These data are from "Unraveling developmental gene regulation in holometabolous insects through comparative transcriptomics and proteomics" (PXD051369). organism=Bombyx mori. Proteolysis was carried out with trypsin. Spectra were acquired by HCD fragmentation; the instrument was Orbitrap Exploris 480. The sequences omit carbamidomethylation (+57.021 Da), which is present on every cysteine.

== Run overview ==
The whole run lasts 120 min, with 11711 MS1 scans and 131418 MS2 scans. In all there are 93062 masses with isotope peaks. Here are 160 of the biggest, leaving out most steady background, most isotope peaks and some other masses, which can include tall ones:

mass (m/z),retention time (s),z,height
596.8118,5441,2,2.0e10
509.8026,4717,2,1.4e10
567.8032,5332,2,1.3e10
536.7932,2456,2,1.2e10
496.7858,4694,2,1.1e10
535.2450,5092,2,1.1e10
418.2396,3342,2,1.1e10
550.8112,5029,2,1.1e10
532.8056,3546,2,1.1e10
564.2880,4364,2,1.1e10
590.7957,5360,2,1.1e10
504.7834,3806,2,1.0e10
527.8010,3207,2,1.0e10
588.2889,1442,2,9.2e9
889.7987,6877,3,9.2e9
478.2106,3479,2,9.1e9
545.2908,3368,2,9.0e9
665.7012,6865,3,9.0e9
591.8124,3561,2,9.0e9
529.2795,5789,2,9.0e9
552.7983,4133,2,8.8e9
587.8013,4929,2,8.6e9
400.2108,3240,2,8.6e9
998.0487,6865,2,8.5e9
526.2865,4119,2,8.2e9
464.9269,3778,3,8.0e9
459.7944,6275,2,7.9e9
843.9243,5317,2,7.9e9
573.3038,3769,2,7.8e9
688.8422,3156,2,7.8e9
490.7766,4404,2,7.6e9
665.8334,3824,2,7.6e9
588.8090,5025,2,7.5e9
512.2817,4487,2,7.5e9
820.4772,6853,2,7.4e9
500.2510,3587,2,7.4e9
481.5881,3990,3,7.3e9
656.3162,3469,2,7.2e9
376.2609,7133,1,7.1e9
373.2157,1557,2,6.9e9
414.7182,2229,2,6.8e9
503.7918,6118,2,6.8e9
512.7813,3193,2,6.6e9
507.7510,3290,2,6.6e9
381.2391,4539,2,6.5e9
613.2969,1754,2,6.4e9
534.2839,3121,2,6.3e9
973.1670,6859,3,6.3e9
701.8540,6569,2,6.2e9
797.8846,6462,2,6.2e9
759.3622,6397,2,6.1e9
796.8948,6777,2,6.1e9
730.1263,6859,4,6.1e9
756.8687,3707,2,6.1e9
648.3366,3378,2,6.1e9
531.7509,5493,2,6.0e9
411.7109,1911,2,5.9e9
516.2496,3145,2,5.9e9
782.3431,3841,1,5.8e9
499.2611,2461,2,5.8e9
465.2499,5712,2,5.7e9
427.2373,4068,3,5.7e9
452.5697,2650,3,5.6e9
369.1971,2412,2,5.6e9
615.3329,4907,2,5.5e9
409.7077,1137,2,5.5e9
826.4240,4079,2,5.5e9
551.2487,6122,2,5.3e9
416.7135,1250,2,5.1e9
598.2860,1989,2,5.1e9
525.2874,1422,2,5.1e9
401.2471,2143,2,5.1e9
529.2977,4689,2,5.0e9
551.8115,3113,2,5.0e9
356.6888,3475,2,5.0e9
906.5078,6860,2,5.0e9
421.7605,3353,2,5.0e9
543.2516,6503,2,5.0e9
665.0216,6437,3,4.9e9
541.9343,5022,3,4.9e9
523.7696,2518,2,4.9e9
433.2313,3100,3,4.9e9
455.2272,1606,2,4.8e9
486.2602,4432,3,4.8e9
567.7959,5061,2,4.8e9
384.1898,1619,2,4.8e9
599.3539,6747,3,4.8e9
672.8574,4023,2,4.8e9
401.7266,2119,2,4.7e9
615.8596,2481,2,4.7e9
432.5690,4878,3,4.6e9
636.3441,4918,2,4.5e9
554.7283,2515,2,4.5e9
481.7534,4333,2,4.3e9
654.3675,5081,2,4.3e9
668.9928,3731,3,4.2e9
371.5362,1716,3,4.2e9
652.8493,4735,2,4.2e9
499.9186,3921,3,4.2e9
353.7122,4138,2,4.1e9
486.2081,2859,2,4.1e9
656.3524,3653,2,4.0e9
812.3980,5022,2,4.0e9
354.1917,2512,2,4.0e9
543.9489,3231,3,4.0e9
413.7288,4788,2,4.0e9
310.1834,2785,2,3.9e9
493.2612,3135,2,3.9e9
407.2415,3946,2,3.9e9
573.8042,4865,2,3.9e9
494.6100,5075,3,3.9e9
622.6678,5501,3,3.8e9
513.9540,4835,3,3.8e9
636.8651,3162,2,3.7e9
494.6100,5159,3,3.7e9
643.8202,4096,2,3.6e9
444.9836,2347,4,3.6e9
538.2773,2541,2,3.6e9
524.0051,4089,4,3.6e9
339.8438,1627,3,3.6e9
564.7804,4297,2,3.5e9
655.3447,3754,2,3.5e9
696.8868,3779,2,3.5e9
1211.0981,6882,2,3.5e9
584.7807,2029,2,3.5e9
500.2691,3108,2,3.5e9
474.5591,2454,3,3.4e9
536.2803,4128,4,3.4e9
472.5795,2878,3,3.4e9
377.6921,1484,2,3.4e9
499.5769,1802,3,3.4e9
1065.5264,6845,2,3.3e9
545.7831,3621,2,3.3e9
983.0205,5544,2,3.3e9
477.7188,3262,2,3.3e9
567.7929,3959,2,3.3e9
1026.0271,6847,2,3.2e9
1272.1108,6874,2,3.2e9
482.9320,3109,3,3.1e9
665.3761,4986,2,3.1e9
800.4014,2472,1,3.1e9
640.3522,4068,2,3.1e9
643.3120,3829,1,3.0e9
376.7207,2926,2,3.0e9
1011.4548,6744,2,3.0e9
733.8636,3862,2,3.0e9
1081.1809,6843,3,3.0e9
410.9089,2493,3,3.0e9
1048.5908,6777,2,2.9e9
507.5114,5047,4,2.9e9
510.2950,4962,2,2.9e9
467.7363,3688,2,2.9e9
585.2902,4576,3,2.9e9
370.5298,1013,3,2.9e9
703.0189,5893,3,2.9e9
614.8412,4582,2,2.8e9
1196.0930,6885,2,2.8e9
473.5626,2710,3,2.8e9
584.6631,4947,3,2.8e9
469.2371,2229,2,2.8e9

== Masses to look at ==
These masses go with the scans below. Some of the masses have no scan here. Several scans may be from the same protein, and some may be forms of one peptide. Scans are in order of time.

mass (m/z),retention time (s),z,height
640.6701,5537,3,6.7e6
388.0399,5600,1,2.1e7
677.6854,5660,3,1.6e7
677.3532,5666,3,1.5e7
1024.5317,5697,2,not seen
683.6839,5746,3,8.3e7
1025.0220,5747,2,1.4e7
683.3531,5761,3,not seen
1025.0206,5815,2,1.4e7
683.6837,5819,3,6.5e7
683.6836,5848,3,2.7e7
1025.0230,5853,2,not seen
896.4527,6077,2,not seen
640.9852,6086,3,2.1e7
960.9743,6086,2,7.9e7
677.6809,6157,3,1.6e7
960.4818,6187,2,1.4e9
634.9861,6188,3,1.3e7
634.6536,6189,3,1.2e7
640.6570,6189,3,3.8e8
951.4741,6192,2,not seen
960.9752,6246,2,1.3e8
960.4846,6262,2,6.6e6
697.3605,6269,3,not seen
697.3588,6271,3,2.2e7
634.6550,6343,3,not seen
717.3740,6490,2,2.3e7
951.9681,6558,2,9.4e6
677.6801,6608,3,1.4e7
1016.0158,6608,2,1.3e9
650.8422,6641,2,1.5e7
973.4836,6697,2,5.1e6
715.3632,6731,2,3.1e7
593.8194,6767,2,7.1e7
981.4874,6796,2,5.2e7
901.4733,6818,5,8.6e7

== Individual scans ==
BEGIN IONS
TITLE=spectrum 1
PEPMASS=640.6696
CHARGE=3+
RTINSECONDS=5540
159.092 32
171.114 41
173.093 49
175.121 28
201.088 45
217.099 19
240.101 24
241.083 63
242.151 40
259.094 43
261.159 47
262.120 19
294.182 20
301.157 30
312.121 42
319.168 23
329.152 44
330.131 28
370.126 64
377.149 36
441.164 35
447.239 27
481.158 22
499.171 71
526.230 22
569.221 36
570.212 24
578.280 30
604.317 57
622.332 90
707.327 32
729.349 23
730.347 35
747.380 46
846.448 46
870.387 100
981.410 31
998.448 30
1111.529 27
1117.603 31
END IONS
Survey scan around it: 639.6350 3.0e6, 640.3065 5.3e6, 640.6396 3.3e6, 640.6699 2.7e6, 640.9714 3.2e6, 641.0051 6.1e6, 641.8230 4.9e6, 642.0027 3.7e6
First choice: FNDALELGTIVNASGDRK (good, 90%)
Source protein: Low molecular mass lipoprotein PBMHP-12 (P09335)
Assignments: {"747.380": "y7", "846.448": "y8", "377.149": "b3", "730.347": "y7-NH3", "1117.603": "y11", "262.120": "b2"}

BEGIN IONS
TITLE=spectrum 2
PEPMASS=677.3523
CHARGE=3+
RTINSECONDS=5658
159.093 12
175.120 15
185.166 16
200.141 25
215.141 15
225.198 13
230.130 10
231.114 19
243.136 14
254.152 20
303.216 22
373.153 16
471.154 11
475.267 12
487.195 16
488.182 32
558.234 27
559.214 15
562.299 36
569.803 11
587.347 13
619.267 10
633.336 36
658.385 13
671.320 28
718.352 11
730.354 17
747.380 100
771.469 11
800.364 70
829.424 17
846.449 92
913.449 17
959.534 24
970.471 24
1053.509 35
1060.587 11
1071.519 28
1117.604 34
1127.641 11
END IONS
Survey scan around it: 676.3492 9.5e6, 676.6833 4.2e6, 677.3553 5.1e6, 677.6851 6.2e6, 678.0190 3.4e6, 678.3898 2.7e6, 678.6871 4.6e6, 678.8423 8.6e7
Against scan 1, the neutral mass is about 110.05 Da heavier. Shared peaks include that scan's y7, y8 and y11.
First choice: QFNDALE[-18.0106]LGTIVNASGDRK (fair, 80%); something else (speculative, 20%)
Source protein: Low molecular mass lipoprotein PBMHP-12 (P09335), if the peptide is right
Assignments: {"747.380": "y7", "846.449": "y8", "800.364": "b7", "562.299": "y5", "633.336": "y6", "1053.509": "b10-H2O", "1117.604": "y11", "488.182": "b4-NH3", "671.320": "b6-H2O", "1071.519": "b10", "558.234": "b5-H2O", "959.534": "y9", "970.471": "b9", "303.216": "y2", "829.424": "y8-NH3", "913.449": "b8", "730.354": "y7-NH3", "373.153": "b3-NH3", "487.195": "b4-H2O", "215.141": "internal TI", "559.214": "b5-NH3", "475.267": "y4", "1060.587": "y10"}

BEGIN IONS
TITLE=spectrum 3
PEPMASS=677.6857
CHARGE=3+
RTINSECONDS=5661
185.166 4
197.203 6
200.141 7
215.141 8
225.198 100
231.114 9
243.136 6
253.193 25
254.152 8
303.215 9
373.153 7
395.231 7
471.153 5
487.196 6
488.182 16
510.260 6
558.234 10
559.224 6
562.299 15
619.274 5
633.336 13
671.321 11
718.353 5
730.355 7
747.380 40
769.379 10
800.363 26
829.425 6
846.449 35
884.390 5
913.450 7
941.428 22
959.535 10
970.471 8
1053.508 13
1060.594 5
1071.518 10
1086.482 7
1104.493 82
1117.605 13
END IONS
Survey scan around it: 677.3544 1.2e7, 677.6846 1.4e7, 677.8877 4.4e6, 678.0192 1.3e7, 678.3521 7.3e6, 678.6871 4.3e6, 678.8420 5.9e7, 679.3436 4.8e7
Relative to scan 1, this peptide measures about 111.05 Da heavier. The peaks in common include that scan's y7, y8 and y11.
First choice: [-17.0265]-QFNDALELGTIVNASGDRK (good, 90%)
Source protein: Low molecular mass lipoprotein PBMHP-12 (P09335)
Assignments: {"747.380": "y7", "846.449": "y8", "488.182": "b4", "562.299": "y5", "1117.605": "y11", "633.336": "y6", "959.535": "y9", "303.215": "y2", "231.114": "a2", "373.153": "b3", "730.355": "y7-NH3", "829.425": "y8-NH3", "559.224": "b5", "471.153": "b4-NH3"}

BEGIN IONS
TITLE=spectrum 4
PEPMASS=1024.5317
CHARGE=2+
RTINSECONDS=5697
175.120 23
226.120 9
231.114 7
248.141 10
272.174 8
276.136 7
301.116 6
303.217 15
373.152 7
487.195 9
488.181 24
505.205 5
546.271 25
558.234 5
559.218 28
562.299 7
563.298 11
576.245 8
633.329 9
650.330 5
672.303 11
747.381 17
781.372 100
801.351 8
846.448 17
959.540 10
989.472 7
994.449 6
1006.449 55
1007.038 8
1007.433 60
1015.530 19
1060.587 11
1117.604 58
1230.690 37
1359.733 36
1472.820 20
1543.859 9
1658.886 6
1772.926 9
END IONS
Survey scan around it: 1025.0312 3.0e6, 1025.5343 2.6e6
Relative to scan 3, this peptide measures about 17.01 Da heavier. Shared peaks include that scan's y2, y5, y7, y8, y9 and y11. Moved by the same mass: that scan's b4 to 505.205, b5 to 576.245.
First choice: QFNDALELGTIVNASGDRK (firm, 99%)
Source protein: Low molecular mass lipoprotein PBMHP-12 (P09335)
Assignments: {"1117.604": "y11", "1230.690": "y12", "1359.733": "y13", "559.218": "b5-NH3", "488.181": "b4-NH3", "1472.820": "y14", "1015.530": "precursor-H2O^2+", "846.448": "y8", "747.381": "y7", "303.217": "y2", "672.303": "b6-NH3", "1060.587": "y10", "959.540": "y9", "248.141": "a2", "1543.859": "y15", "487.195": "b4-H2O", "1772.926": "y17", "801.351": "b7-NH3", "576.245": "b5", "562.299": "y5", "276.136": "b2", "373.152": "b3-NH3", "301.116": "internal NDA", "1658.886": "y16", "558.234": "b5-H2O", "505.205": "b4"}

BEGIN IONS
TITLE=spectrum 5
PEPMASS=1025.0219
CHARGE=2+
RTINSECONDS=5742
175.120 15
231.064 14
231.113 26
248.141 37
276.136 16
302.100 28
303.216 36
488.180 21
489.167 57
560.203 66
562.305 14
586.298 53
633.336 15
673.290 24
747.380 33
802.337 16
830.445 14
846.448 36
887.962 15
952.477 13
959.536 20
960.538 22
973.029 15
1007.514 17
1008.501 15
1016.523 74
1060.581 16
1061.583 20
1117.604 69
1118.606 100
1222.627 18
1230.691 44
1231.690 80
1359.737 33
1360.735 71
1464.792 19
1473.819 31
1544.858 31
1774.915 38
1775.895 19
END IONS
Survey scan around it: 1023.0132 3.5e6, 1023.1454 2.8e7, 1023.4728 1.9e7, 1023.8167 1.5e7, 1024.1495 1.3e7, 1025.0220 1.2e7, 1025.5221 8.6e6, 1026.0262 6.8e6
Compared with scan 4, this peptide measures about 0.98 Da heavier. Recurring here: scan 4's y2, y7, y8, y9, y10, y11, y12 and y13.
First choice: QFN[+0.9840]DALELGTIVNASGDRK (fair, 80%); something else (speculative, 20%)
Source protein: Low molecular mass lipoprotein PBMHP-12 (P09335), if the peptide is right
Assignments: {"1117.604": "y11", "560.203": "b5-NH3", "489.167": "b4-NH3", "1230.691": "y12", "248.141": "a2", "303.216": "y2", "846.448": "y8", "1359.737": "y13", "747.380": "y7", "302.100": "internal N[+0.9840]DA", "673.290": "b6-NH3", "960.538": "y9 iso1", "488.180": "b4-H2O", "959.536": "y9", "1061.583": "y10 iso1", "802.337": "b7-NH3", "276.136": "b2", "1060.581": "y10", "633.336": "y6", "231.064": "internal N[+0.9840]D", "952.477": "y18-NH3^2+"}

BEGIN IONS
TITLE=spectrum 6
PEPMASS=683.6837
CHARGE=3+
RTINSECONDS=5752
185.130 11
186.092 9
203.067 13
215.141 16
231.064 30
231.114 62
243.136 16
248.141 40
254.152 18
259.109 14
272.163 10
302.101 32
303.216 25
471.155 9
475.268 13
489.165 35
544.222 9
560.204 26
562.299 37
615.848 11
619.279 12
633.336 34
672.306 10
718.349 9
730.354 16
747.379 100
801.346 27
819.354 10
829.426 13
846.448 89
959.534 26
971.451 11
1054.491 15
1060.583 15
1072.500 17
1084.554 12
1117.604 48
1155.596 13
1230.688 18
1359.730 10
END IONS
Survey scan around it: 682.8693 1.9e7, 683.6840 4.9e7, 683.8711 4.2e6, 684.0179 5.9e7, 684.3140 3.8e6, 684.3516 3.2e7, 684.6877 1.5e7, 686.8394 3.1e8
Relative to scan 4, the neutral mass is about 0.98 Da heavier. Shared peaks include scan 4's y5, y7, y8, y9, y10, y11, y12 and y13.
First choice: QFN[+0.9840]DALELGTIVNASGDRK (good, 90%)
Source protein: Low molecular mass lipoprotein PBMHP-12 (P09335)
Assignments: {"747.379": "y7", "846.448": "y8", "1117.604": "y11", "248.141": "a2", "562.299": "y5", "489.165": "b4-NH3", "633.336": "y6", "302.101": "internal N[+0.9840]DA", "231.064": "internal N[+0.9840]D", "801.346": "b7-H2O", "959.534": "y9", "560.204": "b5-NH3", "303.216": "y2", "254.152": "internal LGT-H2O", "1230.688": "y12", "1072.500": "b10-H2O", "215.141": "internal TI", "730.354": "y7-NH3", "243.136": "internal LE", "1060.583": "y10", "259.109": "b2-NH3", "475.268": "y4", "829.426": "y8-NH3", "203.067": "internal N[+0.9840]D-CO", "185.130": "internal AL", "615.848": "y12^2+", "971.451": "b9-H2O", "272.163": "internal LGT", "672.306": "b6-H2O", "1359.730": "y13", "819.354": "b7"}

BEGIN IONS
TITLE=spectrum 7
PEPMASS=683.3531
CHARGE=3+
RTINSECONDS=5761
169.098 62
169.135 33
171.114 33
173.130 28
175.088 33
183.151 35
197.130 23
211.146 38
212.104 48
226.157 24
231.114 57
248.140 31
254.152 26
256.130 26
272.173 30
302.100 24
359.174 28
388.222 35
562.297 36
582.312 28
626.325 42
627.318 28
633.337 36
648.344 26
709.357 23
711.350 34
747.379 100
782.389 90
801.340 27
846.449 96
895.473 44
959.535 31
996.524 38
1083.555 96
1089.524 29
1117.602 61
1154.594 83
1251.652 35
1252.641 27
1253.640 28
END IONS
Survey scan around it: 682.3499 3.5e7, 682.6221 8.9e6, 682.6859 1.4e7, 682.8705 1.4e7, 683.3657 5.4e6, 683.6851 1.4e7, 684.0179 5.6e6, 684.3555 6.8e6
The same neutral mass as scan 4, in a different charge state. The peaks in common include scan 4's y5, y7, y8, y9 and y11.
First choice: QFNDALELGTIVNASGDRK (good, 90%)
Source protein: Low molecular mass lipoprotein PBMHP-12 (P09335)
Assignments: {"747.379": "y7", "846.449": "y8", "1117.602": "y11", "633.337": "y6", "562.297": "y5", "248.140": "a2", "959.535": "y9", "1089.524": "b10", "801.340": "b7-NH3"}

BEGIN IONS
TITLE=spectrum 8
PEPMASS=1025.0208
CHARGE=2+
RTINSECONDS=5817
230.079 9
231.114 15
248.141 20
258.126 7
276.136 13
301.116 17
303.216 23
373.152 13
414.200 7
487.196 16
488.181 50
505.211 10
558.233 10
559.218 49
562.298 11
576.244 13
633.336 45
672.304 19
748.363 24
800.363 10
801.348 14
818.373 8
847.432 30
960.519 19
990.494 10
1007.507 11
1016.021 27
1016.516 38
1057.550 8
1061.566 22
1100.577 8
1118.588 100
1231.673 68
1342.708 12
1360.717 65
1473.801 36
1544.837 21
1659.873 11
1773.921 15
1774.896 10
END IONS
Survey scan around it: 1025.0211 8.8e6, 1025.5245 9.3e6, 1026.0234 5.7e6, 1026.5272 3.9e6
The same neutral mass as scan 6, at another charge. A modification may sit on another residue here, which would move the fragments between the two sites. Recurring here: that scan's y2, y5 and y6.
First choice: QFNDALELGTIVN[+0.9840]ASGDRK (firm, 99%)
Source protein: Low molecular mass lipoprotein PBMHP-12 (P09335)
Assignments: {"1118.588": "y11", "1231.673": "y12", "1360.717": "y13", "488.181": "b4-NH3", "559.218": "b5-NH3", "633.336": "y6", "1016.516": "precursor-NH3^2+", "1473.801": "y14", "847.432": "y8", "1016.021": "precursor-H2O^2+", "748.363": "y7", "303.216": "y2", "1061.566": "y10", "1544.837": "y15", "248.141": "a2", "672.304": "b6-NH3", "960.519": "y9", "301.116": "internal NDA", "487.196": "b4-H2O", "1773.921": "y17", "801.348": "b7-NH3", "576.244": "b5", "276.136": "b2", "373.152": "b3-NH3", "1342.708": "y13-H2O", "562.298": "y5", "1659.873": "y16", "505.211": "b4", "800.363": "b7-H2O", "558.233": "b5-H2O", "230.079": "internal ND", "818.373": "b7", "1100.577": "y11-H2O", "258.126": "b2-H2O", "414.200": "internal NDAL"}

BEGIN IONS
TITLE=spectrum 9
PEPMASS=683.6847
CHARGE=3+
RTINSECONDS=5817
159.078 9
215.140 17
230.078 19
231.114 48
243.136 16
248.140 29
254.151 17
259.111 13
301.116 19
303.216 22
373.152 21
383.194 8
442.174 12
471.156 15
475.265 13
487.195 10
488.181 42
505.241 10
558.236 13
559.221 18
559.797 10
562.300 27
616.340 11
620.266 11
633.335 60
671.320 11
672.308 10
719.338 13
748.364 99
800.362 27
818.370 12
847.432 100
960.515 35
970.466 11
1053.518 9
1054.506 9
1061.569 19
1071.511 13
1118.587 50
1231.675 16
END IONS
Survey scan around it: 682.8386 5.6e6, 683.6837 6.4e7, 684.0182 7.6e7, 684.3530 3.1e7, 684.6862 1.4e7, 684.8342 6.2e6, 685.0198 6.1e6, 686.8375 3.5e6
Same precursor as scan 6. A modification may sit on another residue here, which would move the fragments between the two sites. Shared peaks include that scan's y2, y4, y5 and y6.
First choice: QFNDALELGTIVN[+0.9840]ASGDRK (firm, 99%)
Source protein: Low molecular mass lipoprotein PBMHP-12 (P09335)
Assignments: {"847.432": "y8", "748.364": "y7", "633.335": "y6", "1118.587": "y11", "488.181": "b4-NH3", "960.515": "y9", "248.140": "a2", "800.362": "b7-H2O", "562.300": "y5", "303.216": "y2", "373.152": "b3-NH3", "301.116": "internal NDA", "1061.569": "y10", "230.078": "internal ND", "559.221": "b5-NH3", "215.140": "internal TI", "243.136": "internal LE", "1231.675": "y12", "558.236": "b5-H2O", "475.265": "y4", "1071.511": "b10-H2O", "259.111": "b2-NH3", "818.370": "b7", "970.466": "b9-H2O", "671.320": "b6-H2O", "616.340": "y12^2+", "487.195": "b4-H2O", "559.797": "y11^2+", "672.308": "b6-NH3", "159.078": "internal GT"}

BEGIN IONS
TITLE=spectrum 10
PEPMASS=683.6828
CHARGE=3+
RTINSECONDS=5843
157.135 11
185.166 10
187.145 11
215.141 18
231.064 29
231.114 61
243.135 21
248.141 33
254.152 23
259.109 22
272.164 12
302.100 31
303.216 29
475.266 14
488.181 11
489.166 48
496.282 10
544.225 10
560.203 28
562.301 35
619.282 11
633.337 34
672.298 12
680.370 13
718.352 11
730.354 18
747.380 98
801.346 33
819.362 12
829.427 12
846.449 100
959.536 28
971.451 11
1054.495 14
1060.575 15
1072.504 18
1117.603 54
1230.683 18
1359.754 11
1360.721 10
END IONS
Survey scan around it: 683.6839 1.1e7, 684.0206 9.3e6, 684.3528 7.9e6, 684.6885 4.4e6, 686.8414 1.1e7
The same neutral mass as scan 8, in a different charge state and at about the same time. A modification may sit on another residue here, which would move the fragments between the two sites. Shared peaks include scan 8's y2, y5 and y6.
First choice: QFN[+0.9840]DALELGTIVNASGDRK (good, 90%)
Source protein: Low molecular mass lipoprotein PBMHP-12 (P09335)
Assignments: {"846.449": "y8", "747.380": "y7", "1117.603": "y11", "489.166": "b4-NH3", "562.301": "y5", "633.337": "y6", "248.141": "a2", "801.346": "b7-H2O", "302.100": "internal N[+0.9840]DA", "303.216": "y2", "231.064": "internal N[+0.9840]D", "959.536": "y9", "560.203": "b5-NH3", "254.152": "internal LGT-H2O", "259.109": "b2-NH3", "243.135": "internal LE", "730.354": "y7-NH3", "1230.683": "y12", "1072.504": "b10-H2O", "215.141": "internal TI", "1060.575": "y10", "475.266": "y4", "680.370": "y13^2+", "672.298": "b6-H2O", "819.362": "b7", "829.427": "y8-NH3", "272.164": "internal LGT", "971.451": "b9-H2O", "488.181": "b4-H2O", "187.145": "internal TI-CO"}

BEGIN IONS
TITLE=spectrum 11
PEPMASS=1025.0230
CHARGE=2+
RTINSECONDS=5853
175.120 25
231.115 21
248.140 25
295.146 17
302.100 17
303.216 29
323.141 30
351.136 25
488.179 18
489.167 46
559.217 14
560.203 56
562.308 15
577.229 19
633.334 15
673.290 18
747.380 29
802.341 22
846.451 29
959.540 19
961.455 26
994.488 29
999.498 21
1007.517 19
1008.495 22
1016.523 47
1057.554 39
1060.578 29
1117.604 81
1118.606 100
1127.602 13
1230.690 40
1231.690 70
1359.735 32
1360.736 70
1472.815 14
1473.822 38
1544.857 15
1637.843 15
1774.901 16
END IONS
The same neutral mass as scan 6, in a different charge state, but 2 min later. Recurring here: that scan's y6, y7, y8, y9, y10, y11, y12 and y13.
First choice: QFN[+0.9840]DALELGTIVNASGDRK (good, 90%)
Source protein: Low molecular mass lipoprotein PBMHP-12 (P09335)
Assignments: {"1118.606": "y11 iso1", "1117.604": "y11", "560.203": "b5-NH3", "489.167": "b4-NH3", "1230.690": "y12", "1359.735": "y13", "747.380": "y7", "1060.578": "y10", "846.451": "y8", "303.216": "y2", "248.140": "a2", "802.341": "b7-NH3", "959.540": "y9", "577.229": "b5", "673.290": "b6-NH3", "488.179": "b4-H2O", "302.100": "internal N[+0.9840]DA", "633.334": "y6", "1472.815": "y14", "559.217": "b5-H2O"}

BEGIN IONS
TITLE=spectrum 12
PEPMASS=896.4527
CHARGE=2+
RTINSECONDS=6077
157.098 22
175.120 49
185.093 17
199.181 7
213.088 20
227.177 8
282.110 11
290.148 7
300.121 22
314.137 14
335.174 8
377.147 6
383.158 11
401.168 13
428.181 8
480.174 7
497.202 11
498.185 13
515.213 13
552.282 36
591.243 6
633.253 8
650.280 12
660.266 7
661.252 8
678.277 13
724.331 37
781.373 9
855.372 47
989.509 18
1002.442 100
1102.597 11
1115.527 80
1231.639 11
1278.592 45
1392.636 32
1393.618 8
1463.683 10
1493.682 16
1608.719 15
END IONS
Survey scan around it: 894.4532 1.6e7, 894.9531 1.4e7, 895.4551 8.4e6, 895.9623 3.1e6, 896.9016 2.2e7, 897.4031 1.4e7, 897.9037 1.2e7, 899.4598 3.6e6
First choice: FNDALELGTIVNASGDR (fair, 80%); something else (speculative, 20%)
Source protein: Low molecular mass lipoprotein PBMHP-12 (P09335), if the peptide is right
Assignments: {"175.120": "y1", "989.509": "y10", "1102.597": "y11", "1231.639": "y12", "290.148": "y2", "377.147": "b3"}

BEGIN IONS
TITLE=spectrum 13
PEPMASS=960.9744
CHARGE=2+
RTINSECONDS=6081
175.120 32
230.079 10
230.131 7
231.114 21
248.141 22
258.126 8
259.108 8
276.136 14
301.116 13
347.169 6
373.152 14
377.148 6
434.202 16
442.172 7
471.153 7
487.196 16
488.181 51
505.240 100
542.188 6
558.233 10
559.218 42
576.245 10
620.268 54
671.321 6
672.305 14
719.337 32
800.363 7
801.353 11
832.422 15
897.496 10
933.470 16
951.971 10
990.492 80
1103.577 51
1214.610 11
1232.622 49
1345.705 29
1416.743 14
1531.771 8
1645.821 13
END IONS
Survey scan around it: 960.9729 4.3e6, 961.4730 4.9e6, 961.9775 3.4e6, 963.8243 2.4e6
Compared with scan 10, the neutral mass is about 128.09 Da lighter. Moved by the same mass: that scan's y2 to 175.120 (y1 here), y4 to 347.169 (y3 here), y5 to 434.202 (y4 here), y6 to 505.240 (y5 here).
First choice: QFNDALELGTIVN[+0.9840]ASGDR (firm, 99%)
Source protein: Low molecular mass lipoprotein PBMHP-12 (P09335)
Assignments: {"505.240": "y5", "990.492": "y10", "620.268": "y6", "1103.577": "y11", "488.181": "b4-NH3", "1232.622": "y12", "559.218": "b5-NH3", "175.120": "y1", "719.337": "y7", "1345.705": "y13", "248.141": "a2", "933.470": "y9", "487.196": "b4-H2O", "434.202": "y4", "832.422": "y8", "373.152": "b3-NH3", "1416.743": "y14", "672.305": "b6-NH3", "276.136": "b2", "301.116": "internal NDA", "1645.821": "y16", "1214.610": "y12-H2O", "801.353": "b7-NH3", "951.971": "precursor-H2O^2+", "558.233": "b5-H2O", "230.079": "internal ND", "576.245": "b5", "259.108": "b2-NH3", "1531.771": "y15", "258.126": "b2-H2O", "800.363": "b7-H2O", "671.321": "b6-H2O", "347.169": "y3", "377.148": "internal FND"}

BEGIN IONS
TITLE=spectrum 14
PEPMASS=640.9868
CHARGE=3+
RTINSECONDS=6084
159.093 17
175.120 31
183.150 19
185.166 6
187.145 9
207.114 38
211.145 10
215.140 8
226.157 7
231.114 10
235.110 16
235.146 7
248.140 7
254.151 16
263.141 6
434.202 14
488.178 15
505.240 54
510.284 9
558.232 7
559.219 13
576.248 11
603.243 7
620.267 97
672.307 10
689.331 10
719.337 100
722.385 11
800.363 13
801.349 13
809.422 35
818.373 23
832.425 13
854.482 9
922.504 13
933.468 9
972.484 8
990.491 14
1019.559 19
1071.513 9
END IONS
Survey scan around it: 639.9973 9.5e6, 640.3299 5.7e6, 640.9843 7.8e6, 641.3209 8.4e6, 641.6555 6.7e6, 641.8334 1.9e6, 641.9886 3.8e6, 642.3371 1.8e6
Same neutral mass as scan 13, at another charge and at about the same time. Shared peaks include scan 13's y1, y4, y5, y6, y7, y8, y9 and y10.
First choice: QFNDALELGTIVN[+0.9840]ASGDR (firm, 99%)
Source protein: Low molecular mass lipoprotein PBMHP-12 (P09335)
Assignments: {"719.337": "y7", "620.267": "y6", "505.240": "y5", "175.120": "y1", "818.373": "b7", "488.178": "b4-NH3", "990.491": "y10", "434.202": "y4", "800.363": "b7-H2O", "559.219": "b5-NH3", "801.349": "b7-NH3", "832.425": "y8", "576.248": "b5", "689.331": "b6", "672.307": "b6-NH3", "933.468": "y9", "1071.513": "b10-H2O", "187.145": "internal TI-CO", "215.140": "internal TI", "972.484": "y10-H2O", "603.243": "y6-NH3", "248.140": "a2", "558.232": "b5-H2O"}

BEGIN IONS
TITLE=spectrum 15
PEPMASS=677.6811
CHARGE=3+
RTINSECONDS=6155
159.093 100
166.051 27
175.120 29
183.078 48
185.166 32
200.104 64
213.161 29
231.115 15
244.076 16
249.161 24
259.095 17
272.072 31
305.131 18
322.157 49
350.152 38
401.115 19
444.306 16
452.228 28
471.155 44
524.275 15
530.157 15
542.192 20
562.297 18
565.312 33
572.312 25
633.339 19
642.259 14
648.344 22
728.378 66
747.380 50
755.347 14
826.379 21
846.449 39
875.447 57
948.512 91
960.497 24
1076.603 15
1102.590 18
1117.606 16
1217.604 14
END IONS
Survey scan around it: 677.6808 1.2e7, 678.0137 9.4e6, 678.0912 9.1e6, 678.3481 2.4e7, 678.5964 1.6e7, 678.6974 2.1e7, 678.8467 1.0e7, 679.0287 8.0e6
The same precursor as scan 3, but 8 min later. Recurring here: scan 3's y5, y6, y7, y8 and y11.
First choice: [-17.0265]-QFNDALELGTIVNASGDRK (good, 90%)
Source protein: Low molecular mass lipoprotein PBMHP-12 (P09335)
Assignments: {"747.380": "y7", "471.155": "b4-NH3", "846.449": "y8", "960.497": "y18^2+", "542.192": "b5-NH3", "633.339": "y6", "562.297": "y5", "1117.606": "y11", "231.115": "a2"}
Probably co-isolated: AQWYLQPAKYDKDNLFYIYNR [z=4] - y1 175.120, b2 200.104, y3 452.228, y4 565.312, y5 728.378, y6 875.447, y9 1217.604

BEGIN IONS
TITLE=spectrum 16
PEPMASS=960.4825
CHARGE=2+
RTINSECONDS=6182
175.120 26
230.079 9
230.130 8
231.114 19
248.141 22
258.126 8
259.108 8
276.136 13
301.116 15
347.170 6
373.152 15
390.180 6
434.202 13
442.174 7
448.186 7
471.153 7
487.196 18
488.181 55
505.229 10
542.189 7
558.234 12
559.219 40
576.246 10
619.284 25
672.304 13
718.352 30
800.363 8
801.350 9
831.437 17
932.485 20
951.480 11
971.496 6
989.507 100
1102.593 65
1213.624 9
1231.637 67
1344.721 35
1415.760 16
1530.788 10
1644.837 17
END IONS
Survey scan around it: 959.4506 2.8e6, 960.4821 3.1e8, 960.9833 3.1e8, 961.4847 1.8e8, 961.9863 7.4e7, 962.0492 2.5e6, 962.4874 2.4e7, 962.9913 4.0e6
Compared with scan 13, the neutral mass is about 0.98 Da lighter. The peaks in common include that scan's b2, b5, y1, y3 and y4. Moved by the same mass: that scan's y6 to 619.284, y7 to 718.352, y8 to 831.437, y9 to 932.485, y10 to 989.507.
First choice: QFNDALELGTIVNASGDR (firm, 99%)
Source protein: Low molecular mass lipoprotein PBMHP-12 (P09335)
Assignments: {"989.507": "y10", "1231.637": "y12", "1102.593": "y11", "488.181": "b4-NH3", "559.219": "b5-NH3", "1344.721": "y13", "718.352": "y7", "175.120": "y1", "619.284": "y6", "248.141": "a2", "932.485": "y9", "487.196": "b4-H2O", "1644.837": "y16", "831.437": "y8", "1415.760": "y14", "301.116": "internal NDA", "373.152": "b3-NH3", "672.304": "b6-NH3", "276.136": "b2", "434.202": "y4", "558.234": "b5-H2O", "951.480": "precursor-H2O^2+", "1530.788": "y15", "576.246": "b5", "230.079": "internal ND", "1213.624": "y12-H2O", "801.350": "b7-NH3", "259.108": "b2-NH3", "800.363": "b7-H2O", "258.126": "b2-H2O", "448.186": "internal FNDA", "971.496": "y10-H2O", "347.170": "y3", "390.180": "b3"}

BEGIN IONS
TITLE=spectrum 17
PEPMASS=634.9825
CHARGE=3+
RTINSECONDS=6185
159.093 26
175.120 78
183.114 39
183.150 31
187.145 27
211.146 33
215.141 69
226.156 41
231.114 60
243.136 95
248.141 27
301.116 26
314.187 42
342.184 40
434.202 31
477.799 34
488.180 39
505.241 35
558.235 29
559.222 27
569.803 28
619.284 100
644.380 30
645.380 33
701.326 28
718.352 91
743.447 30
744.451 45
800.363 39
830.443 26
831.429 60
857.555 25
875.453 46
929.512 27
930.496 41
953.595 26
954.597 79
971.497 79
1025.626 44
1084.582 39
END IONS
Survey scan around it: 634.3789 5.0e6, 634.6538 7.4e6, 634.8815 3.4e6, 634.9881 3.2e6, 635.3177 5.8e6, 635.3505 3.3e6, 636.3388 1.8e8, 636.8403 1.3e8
Relative to scan 16, the neutral mass is about 17.02 Da lighter. Recurring here: scan 16's y1, y4, y6 and y7. Shifted by that mass: that scan's b5 to 559.222.
First choice: [-17.0265]-QFNDALELGTIVNASGDR (good, 90%)
Source protein: Low molecular mass lipoprotein PBMHP-12 (P09335)
Assignments: {"619.284": "y6", "718.352": "y7", "971.497": "y10-H2O", "175.120": "y1", "231.114": "a2", "488.180": "b4", "1084.582": "y11-H2O", "505.241": "y5", "434.202": "y4", "701.326": "y7-NH3", "559.222": "b5", "301.116": "internal NDA"}

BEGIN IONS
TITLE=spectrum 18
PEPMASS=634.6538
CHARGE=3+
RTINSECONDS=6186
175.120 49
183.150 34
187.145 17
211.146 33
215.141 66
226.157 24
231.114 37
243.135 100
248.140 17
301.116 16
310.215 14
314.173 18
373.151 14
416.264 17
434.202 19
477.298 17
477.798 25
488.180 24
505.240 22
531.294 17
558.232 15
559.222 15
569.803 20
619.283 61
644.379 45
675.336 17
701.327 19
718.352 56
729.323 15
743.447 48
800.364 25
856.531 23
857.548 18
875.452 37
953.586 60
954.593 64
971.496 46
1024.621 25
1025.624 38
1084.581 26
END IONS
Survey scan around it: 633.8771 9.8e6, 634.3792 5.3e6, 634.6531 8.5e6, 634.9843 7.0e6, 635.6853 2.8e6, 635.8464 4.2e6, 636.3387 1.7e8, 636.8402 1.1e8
First choice: QFNDALELGT[-18.0106]IVNASGDR (tentative, 40%); something else (tentative, 60%)
Source protein: Low molecular mass lipoprotein PBMHP-12 (P09335), if the peptide is right
Assignments: {"619.283": "y6", "718.352": "y7", "175.120": "y1", "971.496": "y10", "1084.581": "y11", "800.364": "b7-H2O", "488.180": "b4-NH3", "505.240": "y5", "701.327": "y7-NH3", "434.202": "y4", "314.173": "internal ALE", "248.140": "a2", "301.116": "internal NDA", "559.222": "b5-NH3", "558.232": "b5-H2O", "373.151": "b3-NH3"}

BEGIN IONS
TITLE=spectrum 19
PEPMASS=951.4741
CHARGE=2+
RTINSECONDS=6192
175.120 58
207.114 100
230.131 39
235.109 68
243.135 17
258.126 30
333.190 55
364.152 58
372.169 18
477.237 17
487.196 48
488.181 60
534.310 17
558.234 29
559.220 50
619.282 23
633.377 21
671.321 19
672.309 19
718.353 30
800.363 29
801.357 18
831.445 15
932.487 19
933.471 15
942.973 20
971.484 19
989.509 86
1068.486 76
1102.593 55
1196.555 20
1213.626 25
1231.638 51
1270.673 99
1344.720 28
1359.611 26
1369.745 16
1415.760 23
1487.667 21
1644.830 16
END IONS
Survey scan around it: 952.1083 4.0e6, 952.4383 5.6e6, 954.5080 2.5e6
First choice: QFND[-18.0106]ALELGTIVNASGDR (tentative, 45%); QFNDALE[-18.0106]LGTIVNASGDR (speculative, 30%); something else (speculative, 25%)
The peaks do not settle the modification site.
Source protein: Low molecular mass lipoprotein PBMHP-12 (P09335), if the peptide is right
Assignments for the first candidate: {"989.509": "y10", "175.120": "y1", "1102.593": "y11", "1231.638": "y12", "487.196": "b4", "258.126": "b2-H2O", "718.353": "y7", "558.234": "b5", "800.363": "b7", "1344.720": "y13", "1213.626": "y12-H2O", "1415.760": "y14", "619.282": "y6", "942.973": "precursor-NH3^2+", "671.321": "b6", "932.487": "y9", "372.169": "b3-H2O", "243.135": "internal LE", "831.445": "y8"}

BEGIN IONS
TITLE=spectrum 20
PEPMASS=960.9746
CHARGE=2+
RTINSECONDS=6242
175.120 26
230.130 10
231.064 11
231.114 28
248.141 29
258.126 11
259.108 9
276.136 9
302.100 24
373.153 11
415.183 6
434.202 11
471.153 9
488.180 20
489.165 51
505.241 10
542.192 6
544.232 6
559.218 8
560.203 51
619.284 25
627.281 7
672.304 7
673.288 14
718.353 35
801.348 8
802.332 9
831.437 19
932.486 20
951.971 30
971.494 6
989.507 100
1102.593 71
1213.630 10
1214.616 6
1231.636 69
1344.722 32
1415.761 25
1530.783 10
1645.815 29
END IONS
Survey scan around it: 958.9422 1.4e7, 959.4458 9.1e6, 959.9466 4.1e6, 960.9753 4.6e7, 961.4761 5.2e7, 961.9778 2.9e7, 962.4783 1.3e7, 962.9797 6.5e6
The same precursor as scan 13, but 3 min later. A modification may sit on another residue here, which would move the fragments between the two sites. Recurring here: that scan's b2, y1, y4, y5 and y16.
First choice: QFN[+0.9840]DALELGTIVNASGDR (firm, 98%)
Source protein: Low molecular mass lipoprotein PBMHP-12 (P09335)
Assignments: {"989.507": "y10", "1102.593": "y11", "1231.636": "y12", "560.203": "b5-NH3", "489.165": "b4-NH3", "718.353": "y7", "1344.722": "y13", "951.971": "precursor-H2O^2+", "1645.815": "y16", "248.141": "a2", "175.120": "y1", "1415.761": "y14", "619.284": "y6", "302.100": "internal N[+0.9840]DA", "932.486": "y9", "488.180": "b4-H2O", "831.437": "y8", "673.288": "b6-NH3", "434.202": "y4", "231.064": "internal N[+0.9840]D", "373.153": "b3-H2O", "258.126": "b2-H2O", "1530.783": "y15", "1213.630": "y12-H2O", "505.241": "y5", "802.332": "b7-NH3", "276.136": "b2", "259.108": "b2-NH3", "559.218": "b5-H2O", "801.348": "b7-H2O", "672.304": "b6-H2O", "415.183": "internal N[+0.9840]DAL", "1214.616": "y12-NH3", "971.494": "y10-H2O"}

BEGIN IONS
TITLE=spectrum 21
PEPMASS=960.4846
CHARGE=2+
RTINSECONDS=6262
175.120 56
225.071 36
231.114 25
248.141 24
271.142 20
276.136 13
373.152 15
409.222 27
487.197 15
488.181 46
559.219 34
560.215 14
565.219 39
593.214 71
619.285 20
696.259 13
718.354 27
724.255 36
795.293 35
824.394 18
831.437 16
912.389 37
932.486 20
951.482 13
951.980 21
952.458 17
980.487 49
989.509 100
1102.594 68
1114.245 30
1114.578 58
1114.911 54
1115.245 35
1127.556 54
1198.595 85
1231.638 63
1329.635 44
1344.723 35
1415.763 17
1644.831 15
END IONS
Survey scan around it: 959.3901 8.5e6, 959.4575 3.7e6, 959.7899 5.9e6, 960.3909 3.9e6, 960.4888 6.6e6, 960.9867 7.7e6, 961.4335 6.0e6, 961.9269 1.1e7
Same precursor as scan 16. The peaks in common include scan 16's y8, y9, y10, y11, y12, y13, y14 and y16.
First choice: QFNDALELGTIVNASGDR (firm, 99%)
Source protein: Low molecular mass lipoprotein PBMHP-12 (P09335)
Assignments: {"989.509": "y10", "1102.594": "y11", "1231.638": "y12", "175.120": "y1", "488.181": "b4-NH3", "1344.723": "y13", "559.219": "b5-NH3", "718.354": "y7", "248.141": "a2", "951.980": "precursor-H2O^2+ iso1", "619.285": "y6", "932.486": "y9", "1415.763": "y14", "831.437": "y8", "373.152": "b3-NH3", "1644.831": "y16", "487.197": "b4-H2O", "951.482": "precursor-H2O^2+", "276.136": "b2"}

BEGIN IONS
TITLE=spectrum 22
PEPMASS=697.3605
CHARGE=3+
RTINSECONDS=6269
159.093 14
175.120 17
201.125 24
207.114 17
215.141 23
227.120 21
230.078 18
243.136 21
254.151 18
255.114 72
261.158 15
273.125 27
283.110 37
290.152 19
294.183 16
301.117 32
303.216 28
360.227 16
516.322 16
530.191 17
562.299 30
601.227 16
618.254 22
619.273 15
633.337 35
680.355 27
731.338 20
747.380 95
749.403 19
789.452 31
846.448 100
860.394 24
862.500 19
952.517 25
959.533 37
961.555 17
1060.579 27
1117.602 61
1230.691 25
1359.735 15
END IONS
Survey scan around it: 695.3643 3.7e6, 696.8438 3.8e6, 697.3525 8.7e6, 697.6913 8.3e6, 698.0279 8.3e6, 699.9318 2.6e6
Against scan 4, the neutral mass is about 42.01 Da heavier. The peaks in common include that scan's y5, y7, y8, y9, y10, y11, y12 and y13. Shifted by that mass: that scan's b5 to 618.254.
First choice: [+42.0106]-QFNDALELGTIVNASGDRK (fair, 75%); something else (speculative, 25%)
Source protein: Low molecular mass lipoprotein PBMHP-12 (P09335), if the peptide is right
Assignments: {"846.448": "y8", "747.380": "y7", "1117.602": "y11", "959.533": "y9", "633.337": "y6", "301.117": "b2-NH3", "562.299": "y5", "303.216": "y2", "1060.579": "y10", "1230.691": "y12", "860.394": "b7", "215.141": "internal TI", "618.254": "b5", "243.136": "internal LE", "731.338": "b6", "290.152": "a2", "230.078": "internal ND", "530.191": "b4-NH3", "601.227": "b5-NH3", "1359.735": "y13"}

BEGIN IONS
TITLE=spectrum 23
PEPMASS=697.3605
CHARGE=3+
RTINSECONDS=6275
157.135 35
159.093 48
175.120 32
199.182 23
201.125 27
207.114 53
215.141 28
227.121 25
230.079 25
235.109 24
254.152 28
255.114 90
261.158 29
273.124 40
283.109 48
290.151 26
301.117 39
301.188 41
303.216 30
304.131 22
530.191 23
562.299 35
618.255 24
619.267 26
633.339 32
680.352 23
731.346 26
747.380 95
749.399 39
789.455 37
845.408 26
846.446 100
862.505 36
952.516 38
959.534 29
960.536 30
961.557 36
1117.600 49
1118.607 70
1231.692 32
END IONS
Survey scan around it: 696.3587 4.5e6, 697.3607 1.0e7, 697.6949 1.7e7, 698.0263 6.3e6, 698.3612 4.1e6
Relative to scan 4, the neutral mass is about 42.01 Da heavier. Shared peaks include that scan's y2, y5, y7, y8, y9 and y11. Shifted by that mass: scan 4's b5 to 618.255.
First choice: [+42.0106]-QFNDALELGTIVNASGDRK (fair, 80%); something else (speculative, 20%)
Source protein: Low molecular mass lipoprotein PBMHP-12 (P09335), if the peptide is right
Assignments: {"846.446": "y8", "747.380": "y7", "1117.600": "y11", "301.117": "b2-NH3", "562.299": "y5", "633.339": "y6", "960.536": "y9 iso1", "303.216": "y2", "959.534": "y9", "290.151": "a2", "731.346": "b6", "618.255": "b5", "530.191": "b4-NH3"}

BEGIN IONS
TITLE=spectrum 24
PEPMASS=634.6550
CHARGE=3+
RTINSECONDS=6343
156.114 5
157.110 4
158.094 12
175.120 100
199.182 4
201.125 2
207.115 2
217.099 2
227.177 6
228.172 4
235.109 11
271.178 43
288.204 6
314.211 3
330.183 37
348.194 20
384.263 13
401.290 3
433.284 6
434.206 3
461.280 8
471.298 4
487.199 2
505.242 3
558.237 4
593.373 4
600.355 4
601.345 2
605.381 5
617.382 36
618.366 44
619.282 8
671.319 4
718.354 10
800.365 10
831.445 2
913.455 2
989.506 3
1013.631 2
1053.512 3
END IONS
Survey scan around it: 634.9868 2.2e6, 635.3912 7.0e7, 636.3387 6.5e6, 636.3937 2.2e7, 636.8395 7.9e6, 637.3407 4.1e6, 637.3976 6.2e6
Against scan 16, the neutral mass is about 18.01 Da lighter. Shared peaks include that scan's y1, y4, y6, y7, y8 and y10. Moved by the same mass: that scan's b5 to 558.237.
First choice: QFND[-18.0106]ALELGTIVNASGDR (tentative, 55%); QFNDALE[-18.0106]LGTIVNASGDR (speculative, 20%); something else (speculative, 25%)
The peaks do not settle the modification site.
Source protein: Low molecular mass lipoprotein PBMHP-12 (P09335), if the peptide is right
Assignments for the first candidate: {"175.120": "y1", "158.094": "y1-NH3", "800.365": "b7", "718.354": "y7", "619.282": "y6", "558.237": "b5", "671.319": "b6", "157.110": "y1-H2O", "314.211": "internal TIV", "1053.512": "b10-H2O", "434.206": "y4", "505.242": "y5", "989.506": "y10", "487.199": "b4", "831.445": "y8", "913.455": "b8"}

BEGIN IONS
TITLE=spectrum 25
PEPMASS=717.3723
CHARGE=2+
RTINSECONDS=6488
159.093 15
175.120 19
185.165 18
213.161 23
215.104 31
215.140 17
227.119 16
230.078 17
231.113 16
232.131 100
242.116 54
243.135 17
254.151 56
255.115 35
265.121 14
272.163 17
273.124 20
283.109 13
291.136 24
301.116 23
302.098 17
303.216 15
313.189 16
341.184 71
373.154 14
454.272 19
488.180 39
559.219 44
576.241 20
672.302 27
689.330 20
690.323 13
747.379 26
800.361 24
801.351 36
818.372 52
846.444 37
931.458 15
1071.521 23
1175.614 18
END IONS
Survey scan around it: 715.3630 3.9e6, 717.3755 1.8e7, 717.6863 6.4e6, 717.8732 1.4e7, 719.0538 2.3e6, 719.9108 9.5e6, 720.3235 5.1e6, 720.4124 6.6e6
Compared with scan 14, this peptide measures about 487.21 Da lighter. Recurring here: scan 14's b5, b6 and b7. Moved by the same mass: scan 14's y7 to 232.131 (y2 here).
First choice: QFNDALELGTIVN (good, 90%)
Source protein: Low molecular mass lipoprotein PBMHP-12 (P09335)
Assignments: {"232.131": "y2", "254.151": "internal LGT-H2O", "818.372": "b7", "559.219": "b5-NH3", "488.180": "b4-NH3", "801.351": "b7-NH3", "215.104": "y2-NH3", "672.302": "b6-NH3", "800.361": "b7-H2O", "301.116": "internal NDA", "1071.521": "b10-H2O", "213.161": "internal IV", "689.330": "b6", "576.241": "b5", "185.165": "internal IV-CO", "272.163": "internal LGT", "230.078": "internal ND", "215.140": "internal TI", "243.135": "internal LE", "931.458": "b8", "373.154": "b3-NH3"}

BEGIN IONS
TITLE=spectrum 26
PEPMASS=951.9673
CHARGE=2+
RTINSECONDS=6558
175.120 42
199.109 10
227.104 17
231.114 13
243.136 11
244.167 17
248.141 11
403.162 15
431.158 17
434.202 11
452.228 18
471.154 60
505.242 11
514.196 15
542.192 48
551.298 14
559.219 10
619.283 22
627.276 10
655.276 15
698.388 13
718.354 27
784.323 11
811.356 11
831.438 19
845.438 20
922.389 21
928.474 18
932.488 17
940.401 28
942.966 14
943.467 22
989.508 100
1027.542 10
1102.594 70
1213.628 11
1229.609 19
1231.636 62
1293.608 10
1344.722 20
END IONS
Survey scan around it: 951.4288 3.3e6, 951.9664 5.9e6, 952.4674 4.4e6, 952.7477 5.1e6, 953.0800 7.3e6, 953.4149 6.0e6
The same neutral mass as scan 17, in a different charge state, but 6 min later. Shared peaks include that scan's b5, y1, y4, y5, y6 and y7.
First choice: [-17.0265]-QFNDALELGTIVNASGDR (firm, 99%)
Source protein: Low molecular mass lipoprotein PBMHP-12 (P09335)
Assignments: {"989.508": "y10", "1102.594": "y11", "1231.636": "y12", "471.154": "b4-NH3", "542.192": "b5-NH3", "175.120": "y1", "718.354": "y7", "943.467": "precursor-H2O^2+ iso1", "619.283": "y6", "1344.722": "y13", "831.438": "y8", "932.488": "y9", "655.276": "b6-NH3", "942.966": "precursor-H2O^2+", "231.114": "a2", "505.242": "y5", "1213.628": "y12-H2O", "784.323": "b7-NH3", "243.136": "internal LE", "434.202": "y4", "559.219": "b5"}

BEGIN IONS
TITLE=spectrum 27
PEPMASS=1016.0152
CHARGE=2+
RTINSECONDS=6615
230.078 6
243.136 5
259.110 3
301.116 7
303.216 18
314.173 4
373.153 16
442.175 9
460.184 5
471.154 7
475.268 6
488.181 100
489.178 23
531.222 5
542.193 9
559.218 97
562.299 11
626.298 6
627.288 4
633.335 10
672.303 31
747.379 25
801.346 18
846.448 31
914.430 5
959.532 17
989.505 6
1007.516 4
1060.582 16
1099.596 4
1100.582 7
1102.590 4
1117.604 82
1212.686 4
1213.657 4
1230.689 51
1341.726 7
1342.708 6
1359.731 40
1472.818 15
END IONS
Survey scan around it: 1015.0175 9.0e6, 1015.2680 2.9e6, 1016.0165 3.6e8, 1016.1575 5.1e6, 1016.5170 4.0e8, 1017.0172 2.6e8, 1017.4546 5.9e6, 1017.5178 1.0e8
The same neutral mass as scan 15, at another charge, but 8 min later. Shared peaks include that scan's y5, y6, y7, y8 and y11.
First choice: [-17.0265]-QFNDALELGTIVNASGDRK (firm, 99%)
Source protein: Low molecular mass lipoprotein PBMHP-12 (P09335)
Assignments: {"488.181": "b4", "559.218": "b5", "1117.604": "y11", "1230.689": "y12", "1359.731": "y13", "846.448": "y8", "672.303": "b6", "747.379": "y7", "801.346": "b7", "303.216": "y2", "959.532": "y9", "1060.582": "y10", "373.153": "b3", "1472.818": "y14", "562.299": "y5", "633.335": "y6", "542.193": "b5-NH3", "471.154": "b4-NH3", "301.116": "internal NDA", "1100.582": "y11-NH3", "1341.726": "y13-H2O", "475.268": "y4", "230.078": "internal ND", "1342.708": "y13-NH3", "460.184": "a4", "243.136": "internal LE", "914.430": "b8", "531.222": "a5", "1099.596": "y11-H2O", "1213.657": "y12-NH3", "314.173": "internal ALE", "1212.686": "y12-H2O", "259.110": "b2"}

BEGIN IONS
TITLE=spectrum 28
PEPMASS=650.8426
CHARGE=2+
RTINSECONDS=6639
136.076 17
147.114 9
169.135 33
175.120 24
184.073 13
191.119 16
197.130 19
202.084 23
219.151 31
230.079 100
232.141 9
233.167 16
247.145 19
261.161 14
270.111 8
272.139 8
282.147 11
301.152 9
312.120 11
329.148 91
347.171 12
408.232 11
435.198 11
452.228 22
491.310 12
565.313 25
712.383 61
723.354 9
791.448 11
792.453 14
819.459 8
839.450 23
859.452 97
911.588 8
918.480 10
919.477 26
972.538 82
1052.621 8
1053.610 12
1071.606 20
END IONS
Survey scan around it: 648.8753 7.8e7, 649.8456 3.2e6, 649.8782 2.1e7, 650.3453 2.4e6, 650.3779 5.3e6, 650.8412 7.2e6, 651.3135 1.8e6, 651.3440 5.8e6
First choice: NDVLFFIYNR (firm, 99%)
Source protein: Low molecular mass lipoprotein PBMHP-12 (P09335) (or a close relative)
Assignments: {"230.079": "b2", "859.452": "y6", "329.148": "b3", "972.538": "y7", "712.383": "y5", "565.313": "y4", "175.120": "y1", "202.084": "a2", "452.228": "y3", "1071.606": "y8", "136.076": "Y immonium", "233.167": "internal LF-CO", "261.161": "internal LF", "312.120": "b3-NH3", "435.198": "y3-NH3", "408.232": "internal LFF", "301.152": "a3", "272.139": "y2-NH3"}

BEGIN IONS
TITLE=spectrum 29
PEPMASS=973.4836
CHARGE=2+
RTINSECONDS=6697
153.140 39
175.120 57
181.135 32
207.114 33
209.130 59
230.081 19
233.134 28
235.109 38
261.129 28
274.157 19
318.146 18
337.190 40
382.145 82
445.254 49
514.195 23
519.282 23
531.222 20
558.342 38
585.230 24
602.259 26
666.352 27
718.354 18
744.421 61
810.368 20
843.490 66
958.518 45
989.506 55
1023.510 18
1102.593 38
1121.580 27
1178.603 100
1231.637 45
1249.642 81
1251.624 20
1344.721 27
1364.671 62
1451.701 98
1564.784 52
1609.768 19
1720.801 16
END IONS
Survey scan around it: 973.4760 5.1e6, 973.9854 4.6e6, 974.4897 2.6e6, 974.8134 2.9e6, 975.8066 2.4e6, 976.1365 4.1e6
First choice: [+26.0157]-QFNDALELGTIVNASGDR (speculative, 35%); something else (fair, 65%)
Source protein: Low molecular mass lipoprotein PBMHP-12 (P09335), if the peptide is right
Assignments: {"175.120": "y1", "989.506": "y10", "1231.637": "y12", "1102.593": "y11", "1344.721": "y13", "602.259": "b5", "585.230": "b5-NH3", "514.195": "b4-NH3", "531.222": "b4", "274.157": "a2", "718.354": "y7"}

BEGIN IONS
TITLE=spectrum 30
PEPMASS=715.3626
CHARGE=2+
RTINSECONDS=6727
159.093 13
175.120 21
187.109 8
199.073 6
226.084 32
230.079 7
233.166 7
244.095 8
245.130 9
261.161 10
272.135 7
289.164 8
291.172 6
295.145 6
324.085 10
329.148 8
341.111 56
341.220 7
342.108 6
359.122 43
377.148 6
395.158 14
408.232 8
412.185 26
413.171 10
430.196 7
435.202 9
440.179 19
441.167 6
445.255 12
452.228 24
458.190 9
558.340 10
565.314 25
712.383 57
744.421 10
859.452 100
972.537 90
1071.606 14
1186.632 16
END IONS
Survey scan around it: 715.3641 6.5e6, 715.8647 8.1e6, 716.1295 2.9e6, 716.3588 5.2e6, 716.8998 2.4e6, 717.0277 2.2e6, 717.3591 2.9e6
Compared with scan 28, the neutral mass is about 129.04 Da heavier. The peaks in common include that scan's y1, y3, y4, y5, y6, y7 and y8. Shifted by that mass: that scan's b2 to 359.122 (b3 here), b3 to 458.190 (b4 here).
First choice: ENDVLFFIYNR (firm, 99%)
Source protein: Low molecular mass lipoprotein PBMHP-12 (P09335) (or a close relative)
Assignments: {"859.452": "y6", "972.537": "y7", "712.383": "y5", "341.111": "b3-H2O", "359.122": "b3", "226.084": "b2-H2O", "565.314": "y4", "452.228": "y3", "175.120": "y1", "440.179": "b4-H2O", "1186.632": "y9", "1071.606": "y8", "261.161": "internal LF", "435.202": "y3-NH3", "458.190": "b4", "408.232": "internal LFF", "244.095": "b2", "289.164": "y2", "329.148": "internal NDV", "230.079": "internal ND", "430.196": "a4", "233.166": "internal LF-CO", "272.135": "y2-NH3", "295.145": "internal FF", "441.167": "b4-NH3"}

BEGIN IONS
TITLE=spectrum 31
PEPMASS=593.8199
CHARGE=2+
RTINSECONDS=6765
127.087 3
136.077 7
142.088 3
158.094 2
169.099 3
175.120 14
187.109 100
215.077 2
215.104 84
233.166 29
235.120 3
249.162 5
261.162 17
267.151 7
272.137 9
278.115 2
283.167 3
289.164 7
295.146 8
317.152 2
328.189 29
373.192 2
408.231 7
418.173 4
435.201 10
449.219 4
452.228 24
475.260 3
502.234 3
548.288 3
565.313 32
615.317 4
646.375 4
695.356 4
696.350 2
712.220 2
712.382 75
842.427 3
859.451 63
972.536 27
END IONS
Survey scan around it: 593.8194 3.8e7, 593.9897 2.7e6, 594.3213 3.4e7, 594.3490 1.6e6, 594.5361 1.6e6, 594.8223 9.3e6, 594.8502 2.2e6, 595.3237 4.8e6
Compared with scan 28, this peptide measures about 114.05 Da lighter. Recurring here: scan 28's y1, y3, y4, y5, y6 and y7. Shifted by that mass: scan 28's b3 to 215.104 (b2 here).
First choice: DVLFFIYNR (firm, 99%)
Source protein: Low molecular mass lipoprotein PBMHP-12 (P09335) (or a close relative)
Assignments: {"187.109": "a2", "215.104": "b2", "712.382": "y5", "859.451": "y6", "565.313": "y4", "328.189": "b3", "233.166": "internal LF-CO", "972.536": "y7", "452.228": "y3", "261.162": "internal LF", "175.120": "y1", "435.201": "y3-NH3", "272.137": "y2-NH3", "295.146": "internal FF", "136.077": "Y immonium", "267.151": "internal FF-CO", "408.231": "internal LFF", "289.164": "y2", "695.356": "y5-NH3", "842.427": "y6-NH3", "475.260": "b4", "548.288": "y4-NH3", "158.094": "y1-NH3", "278.115": "internal YN"}

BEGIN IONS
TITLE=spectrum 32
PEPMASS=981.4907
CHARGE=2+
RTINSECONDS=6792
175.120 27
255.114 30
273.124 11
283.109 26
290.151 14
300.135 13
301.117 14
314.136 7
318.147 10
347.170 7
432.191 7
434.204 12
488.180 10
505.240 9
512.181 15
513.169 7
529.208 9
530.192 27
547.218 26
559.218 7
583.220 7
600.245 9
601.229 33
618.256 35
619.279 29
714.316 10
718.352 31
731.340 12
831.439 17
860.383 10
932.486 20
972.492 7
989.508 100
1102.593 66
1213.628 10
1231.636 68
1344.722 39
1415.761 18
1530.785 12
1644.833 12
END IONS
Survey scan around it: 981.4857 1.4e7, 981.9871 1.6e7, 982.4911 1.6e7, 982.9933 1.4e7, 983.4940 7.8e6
First choice: not identified

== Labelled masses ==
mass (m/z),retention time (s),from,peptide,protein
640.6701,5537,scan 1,FNDALELGTIVNASGDRK,Low molecular mass lipoprotein PBMHP-12 (P09335)
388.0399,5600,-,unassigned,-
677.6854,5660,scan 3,[-17.0265]-QFNDALELGTIVNASGDRK,Low molecular mass lipoprotein PBMHP-12 (P09335)
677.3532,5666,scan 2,QFNDALE[-18.0106]LGTIVNASGDRK (uncertain),"Low molecular mass lipoprotein PBMHP-12 (P09335), if the peptide is right"
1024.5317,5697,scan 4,QFNDALELGTIVNASGDRK,Low molecular mass lipoprotein PBMHP-12 (P09335)
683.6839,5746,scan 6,QFN[+0.9840]DALELGTIVNASGDRK,Low molecular mass lipoprotein PBMHP-12 (P09335)
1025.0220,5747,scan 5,QFN[+0.9840]DALELGTIVNASGDRK (uncertain),"Low molecular mass lipoprotein PBMHP-12 (P09335), if the peptide is right"
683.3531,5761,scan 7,QFNDALELGTIVNASGDRK,Low molecular mass lipoprotein PBMHP-12 (P09335)
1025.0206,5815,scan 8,QFNDALELGTIVN[+0.9840]ASGDRK,Low molecular mass lipoprotein PBMHP-12 (P09335)
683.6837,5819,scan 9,QFNDALELGTIVN[+0.9840]ASGDRK,Low molecular mass lipoprotein PBMHP-12 (P09335)
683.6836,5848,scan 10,QFN[+0.9840]DALELGTIVNASGDRK,Low molecular mass lipoprotein PBMHP-12 (P09335)
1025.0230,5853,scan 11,QFN[+0.9840]DALELGTIVNASGDRK,Low molecular mass lipoprotein PBMHP-12 (P09335)
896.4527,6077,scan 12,FNDALELGTIVNASGDR (uncertain),"Low molecular mass lipoprotein PBMHP-12 (P09335), if the peptide is right"
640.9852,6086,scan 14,QFNDALELGTIVN[+0.9840]ASGDR,Low molecular mass lipoprotein PBMHP-12 (P09335)
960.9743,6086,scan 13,QFNDALELGTIVN[+0.9840]ASGDR,Low molecular mass lipoprotein PBMHP-12 (P09335)
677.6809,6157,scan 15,[-17.0265]-QFNDALELGTIVNASGDRK,Low molecular mass lipoprotein PBMHP-12 (P09335)
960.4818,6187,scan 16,QFNDALELGTIVNASGDR,Low molecular mass lipoprotein PBMHP-12 (P09335)
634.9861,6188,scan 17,[-17.0265]-QFNDALELGTIVNASGDR,Low molecular mass lipoprotein PBMHP-12 (P09335)
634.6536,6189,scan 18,QFNDALELGT[-18.0106]IVNASGDR (only a guess),"Low molecular mass lipoprotein PBMHP-12 (P09335), if the peptide is right"
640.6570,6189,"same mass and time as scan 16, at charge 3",QFNDALELGTIVNASGDR,Low molecular mass lipoprotein PBMHP-12 (P09335)
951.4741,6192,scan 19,QFND[-18.0106]ALELGTIVNASGDR (only a guess),"Low molecular mass lipoprotein PBMHP-12 (P09335), if the peptide is right"
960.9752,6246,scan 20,QFN[+0.9840]DALELGTIVNASGDR,Low molecular mass lipoprotein PBMHP-12 (P09335)
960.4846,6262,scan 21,QFNDALELGTIVNASGDR,Low molecular mass lipoprotein PBMHP-12 (P09335)
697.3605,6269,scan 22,[+42.0106]-QFNDALELGTIVNASGDRK (uncertain),"Low molecular mass lipoprotein PBMHP-12 (P09335), if the peptide is right"
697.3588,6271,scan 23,[+42.0106]-QFNDALELGTIVNASGDRK (uncertain),"Low molecular mass lipoprotein PBMHP-12 (P09335), if the peptide is right"
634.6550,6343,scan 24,QFND[-18.0106]ALELGTIVNASGDR (uncertain),"Low molecular mass lipoprotein PBMHP-12 (P09335), if the peptide is right"
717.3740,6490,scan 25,QFNDALELGTIVN,Low molecular mass lipoprotein PBMHP-12 (P09335)
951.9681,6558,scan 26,[-17.0265]-QFNDALELGTIVNASGDR,Low molecular mass lipoprotein PBMHP-12 (P09335)
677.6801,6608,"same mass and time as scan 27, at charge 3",[-17.0265]-QFNDALELGTIVNASGDRK,Low molecular mass lipoprotein PBMHP-12 (P09335)
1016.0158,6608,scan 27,[-17.0265]-QFNDALELGTIVNASGDRK,Low molecular mass lipoprotein PBMHP-12 (P09335)
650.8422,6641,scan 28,NDVLFFIYNR,Low molecular mass lipoprotein PBMHP-12 (P09335) (or a close relative)
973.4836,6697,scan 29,[+26.0157]-QFNDALELGTIVNASGDR (only a guess),"Low molecular mass lipoprotein PBMHP-12 (P09335), if the peptide is right"
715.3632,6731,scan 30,ENDVLFFIYNR,Low molecular mass lipoprotein PBMHP-12 (P09335) (or a close relative)
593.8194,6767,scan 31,DVLFFIYNR,Low molecular mass lipoprotein PBMHP-12 (P09335) (or a close relative)
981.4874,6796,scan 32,unassigned,-
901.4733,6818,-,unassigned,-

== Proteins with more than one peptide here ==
- Scans 1, 3, 4, 6, 7, 8, 9, 10, 11, 13, 14, 15, 16, 17, 20, 21, 25, 26, 27, 28, 30 and 31: 7 peptides of Low molecular mass lipoprotein PBMHP-12 (P09335). These scans cover residues 213-242 of its 264 residues. 3 of the peptides could also come from a close relative. Scans 2, 5, 12, 18, 19, 22, 23, 24 and 29 may belong here too.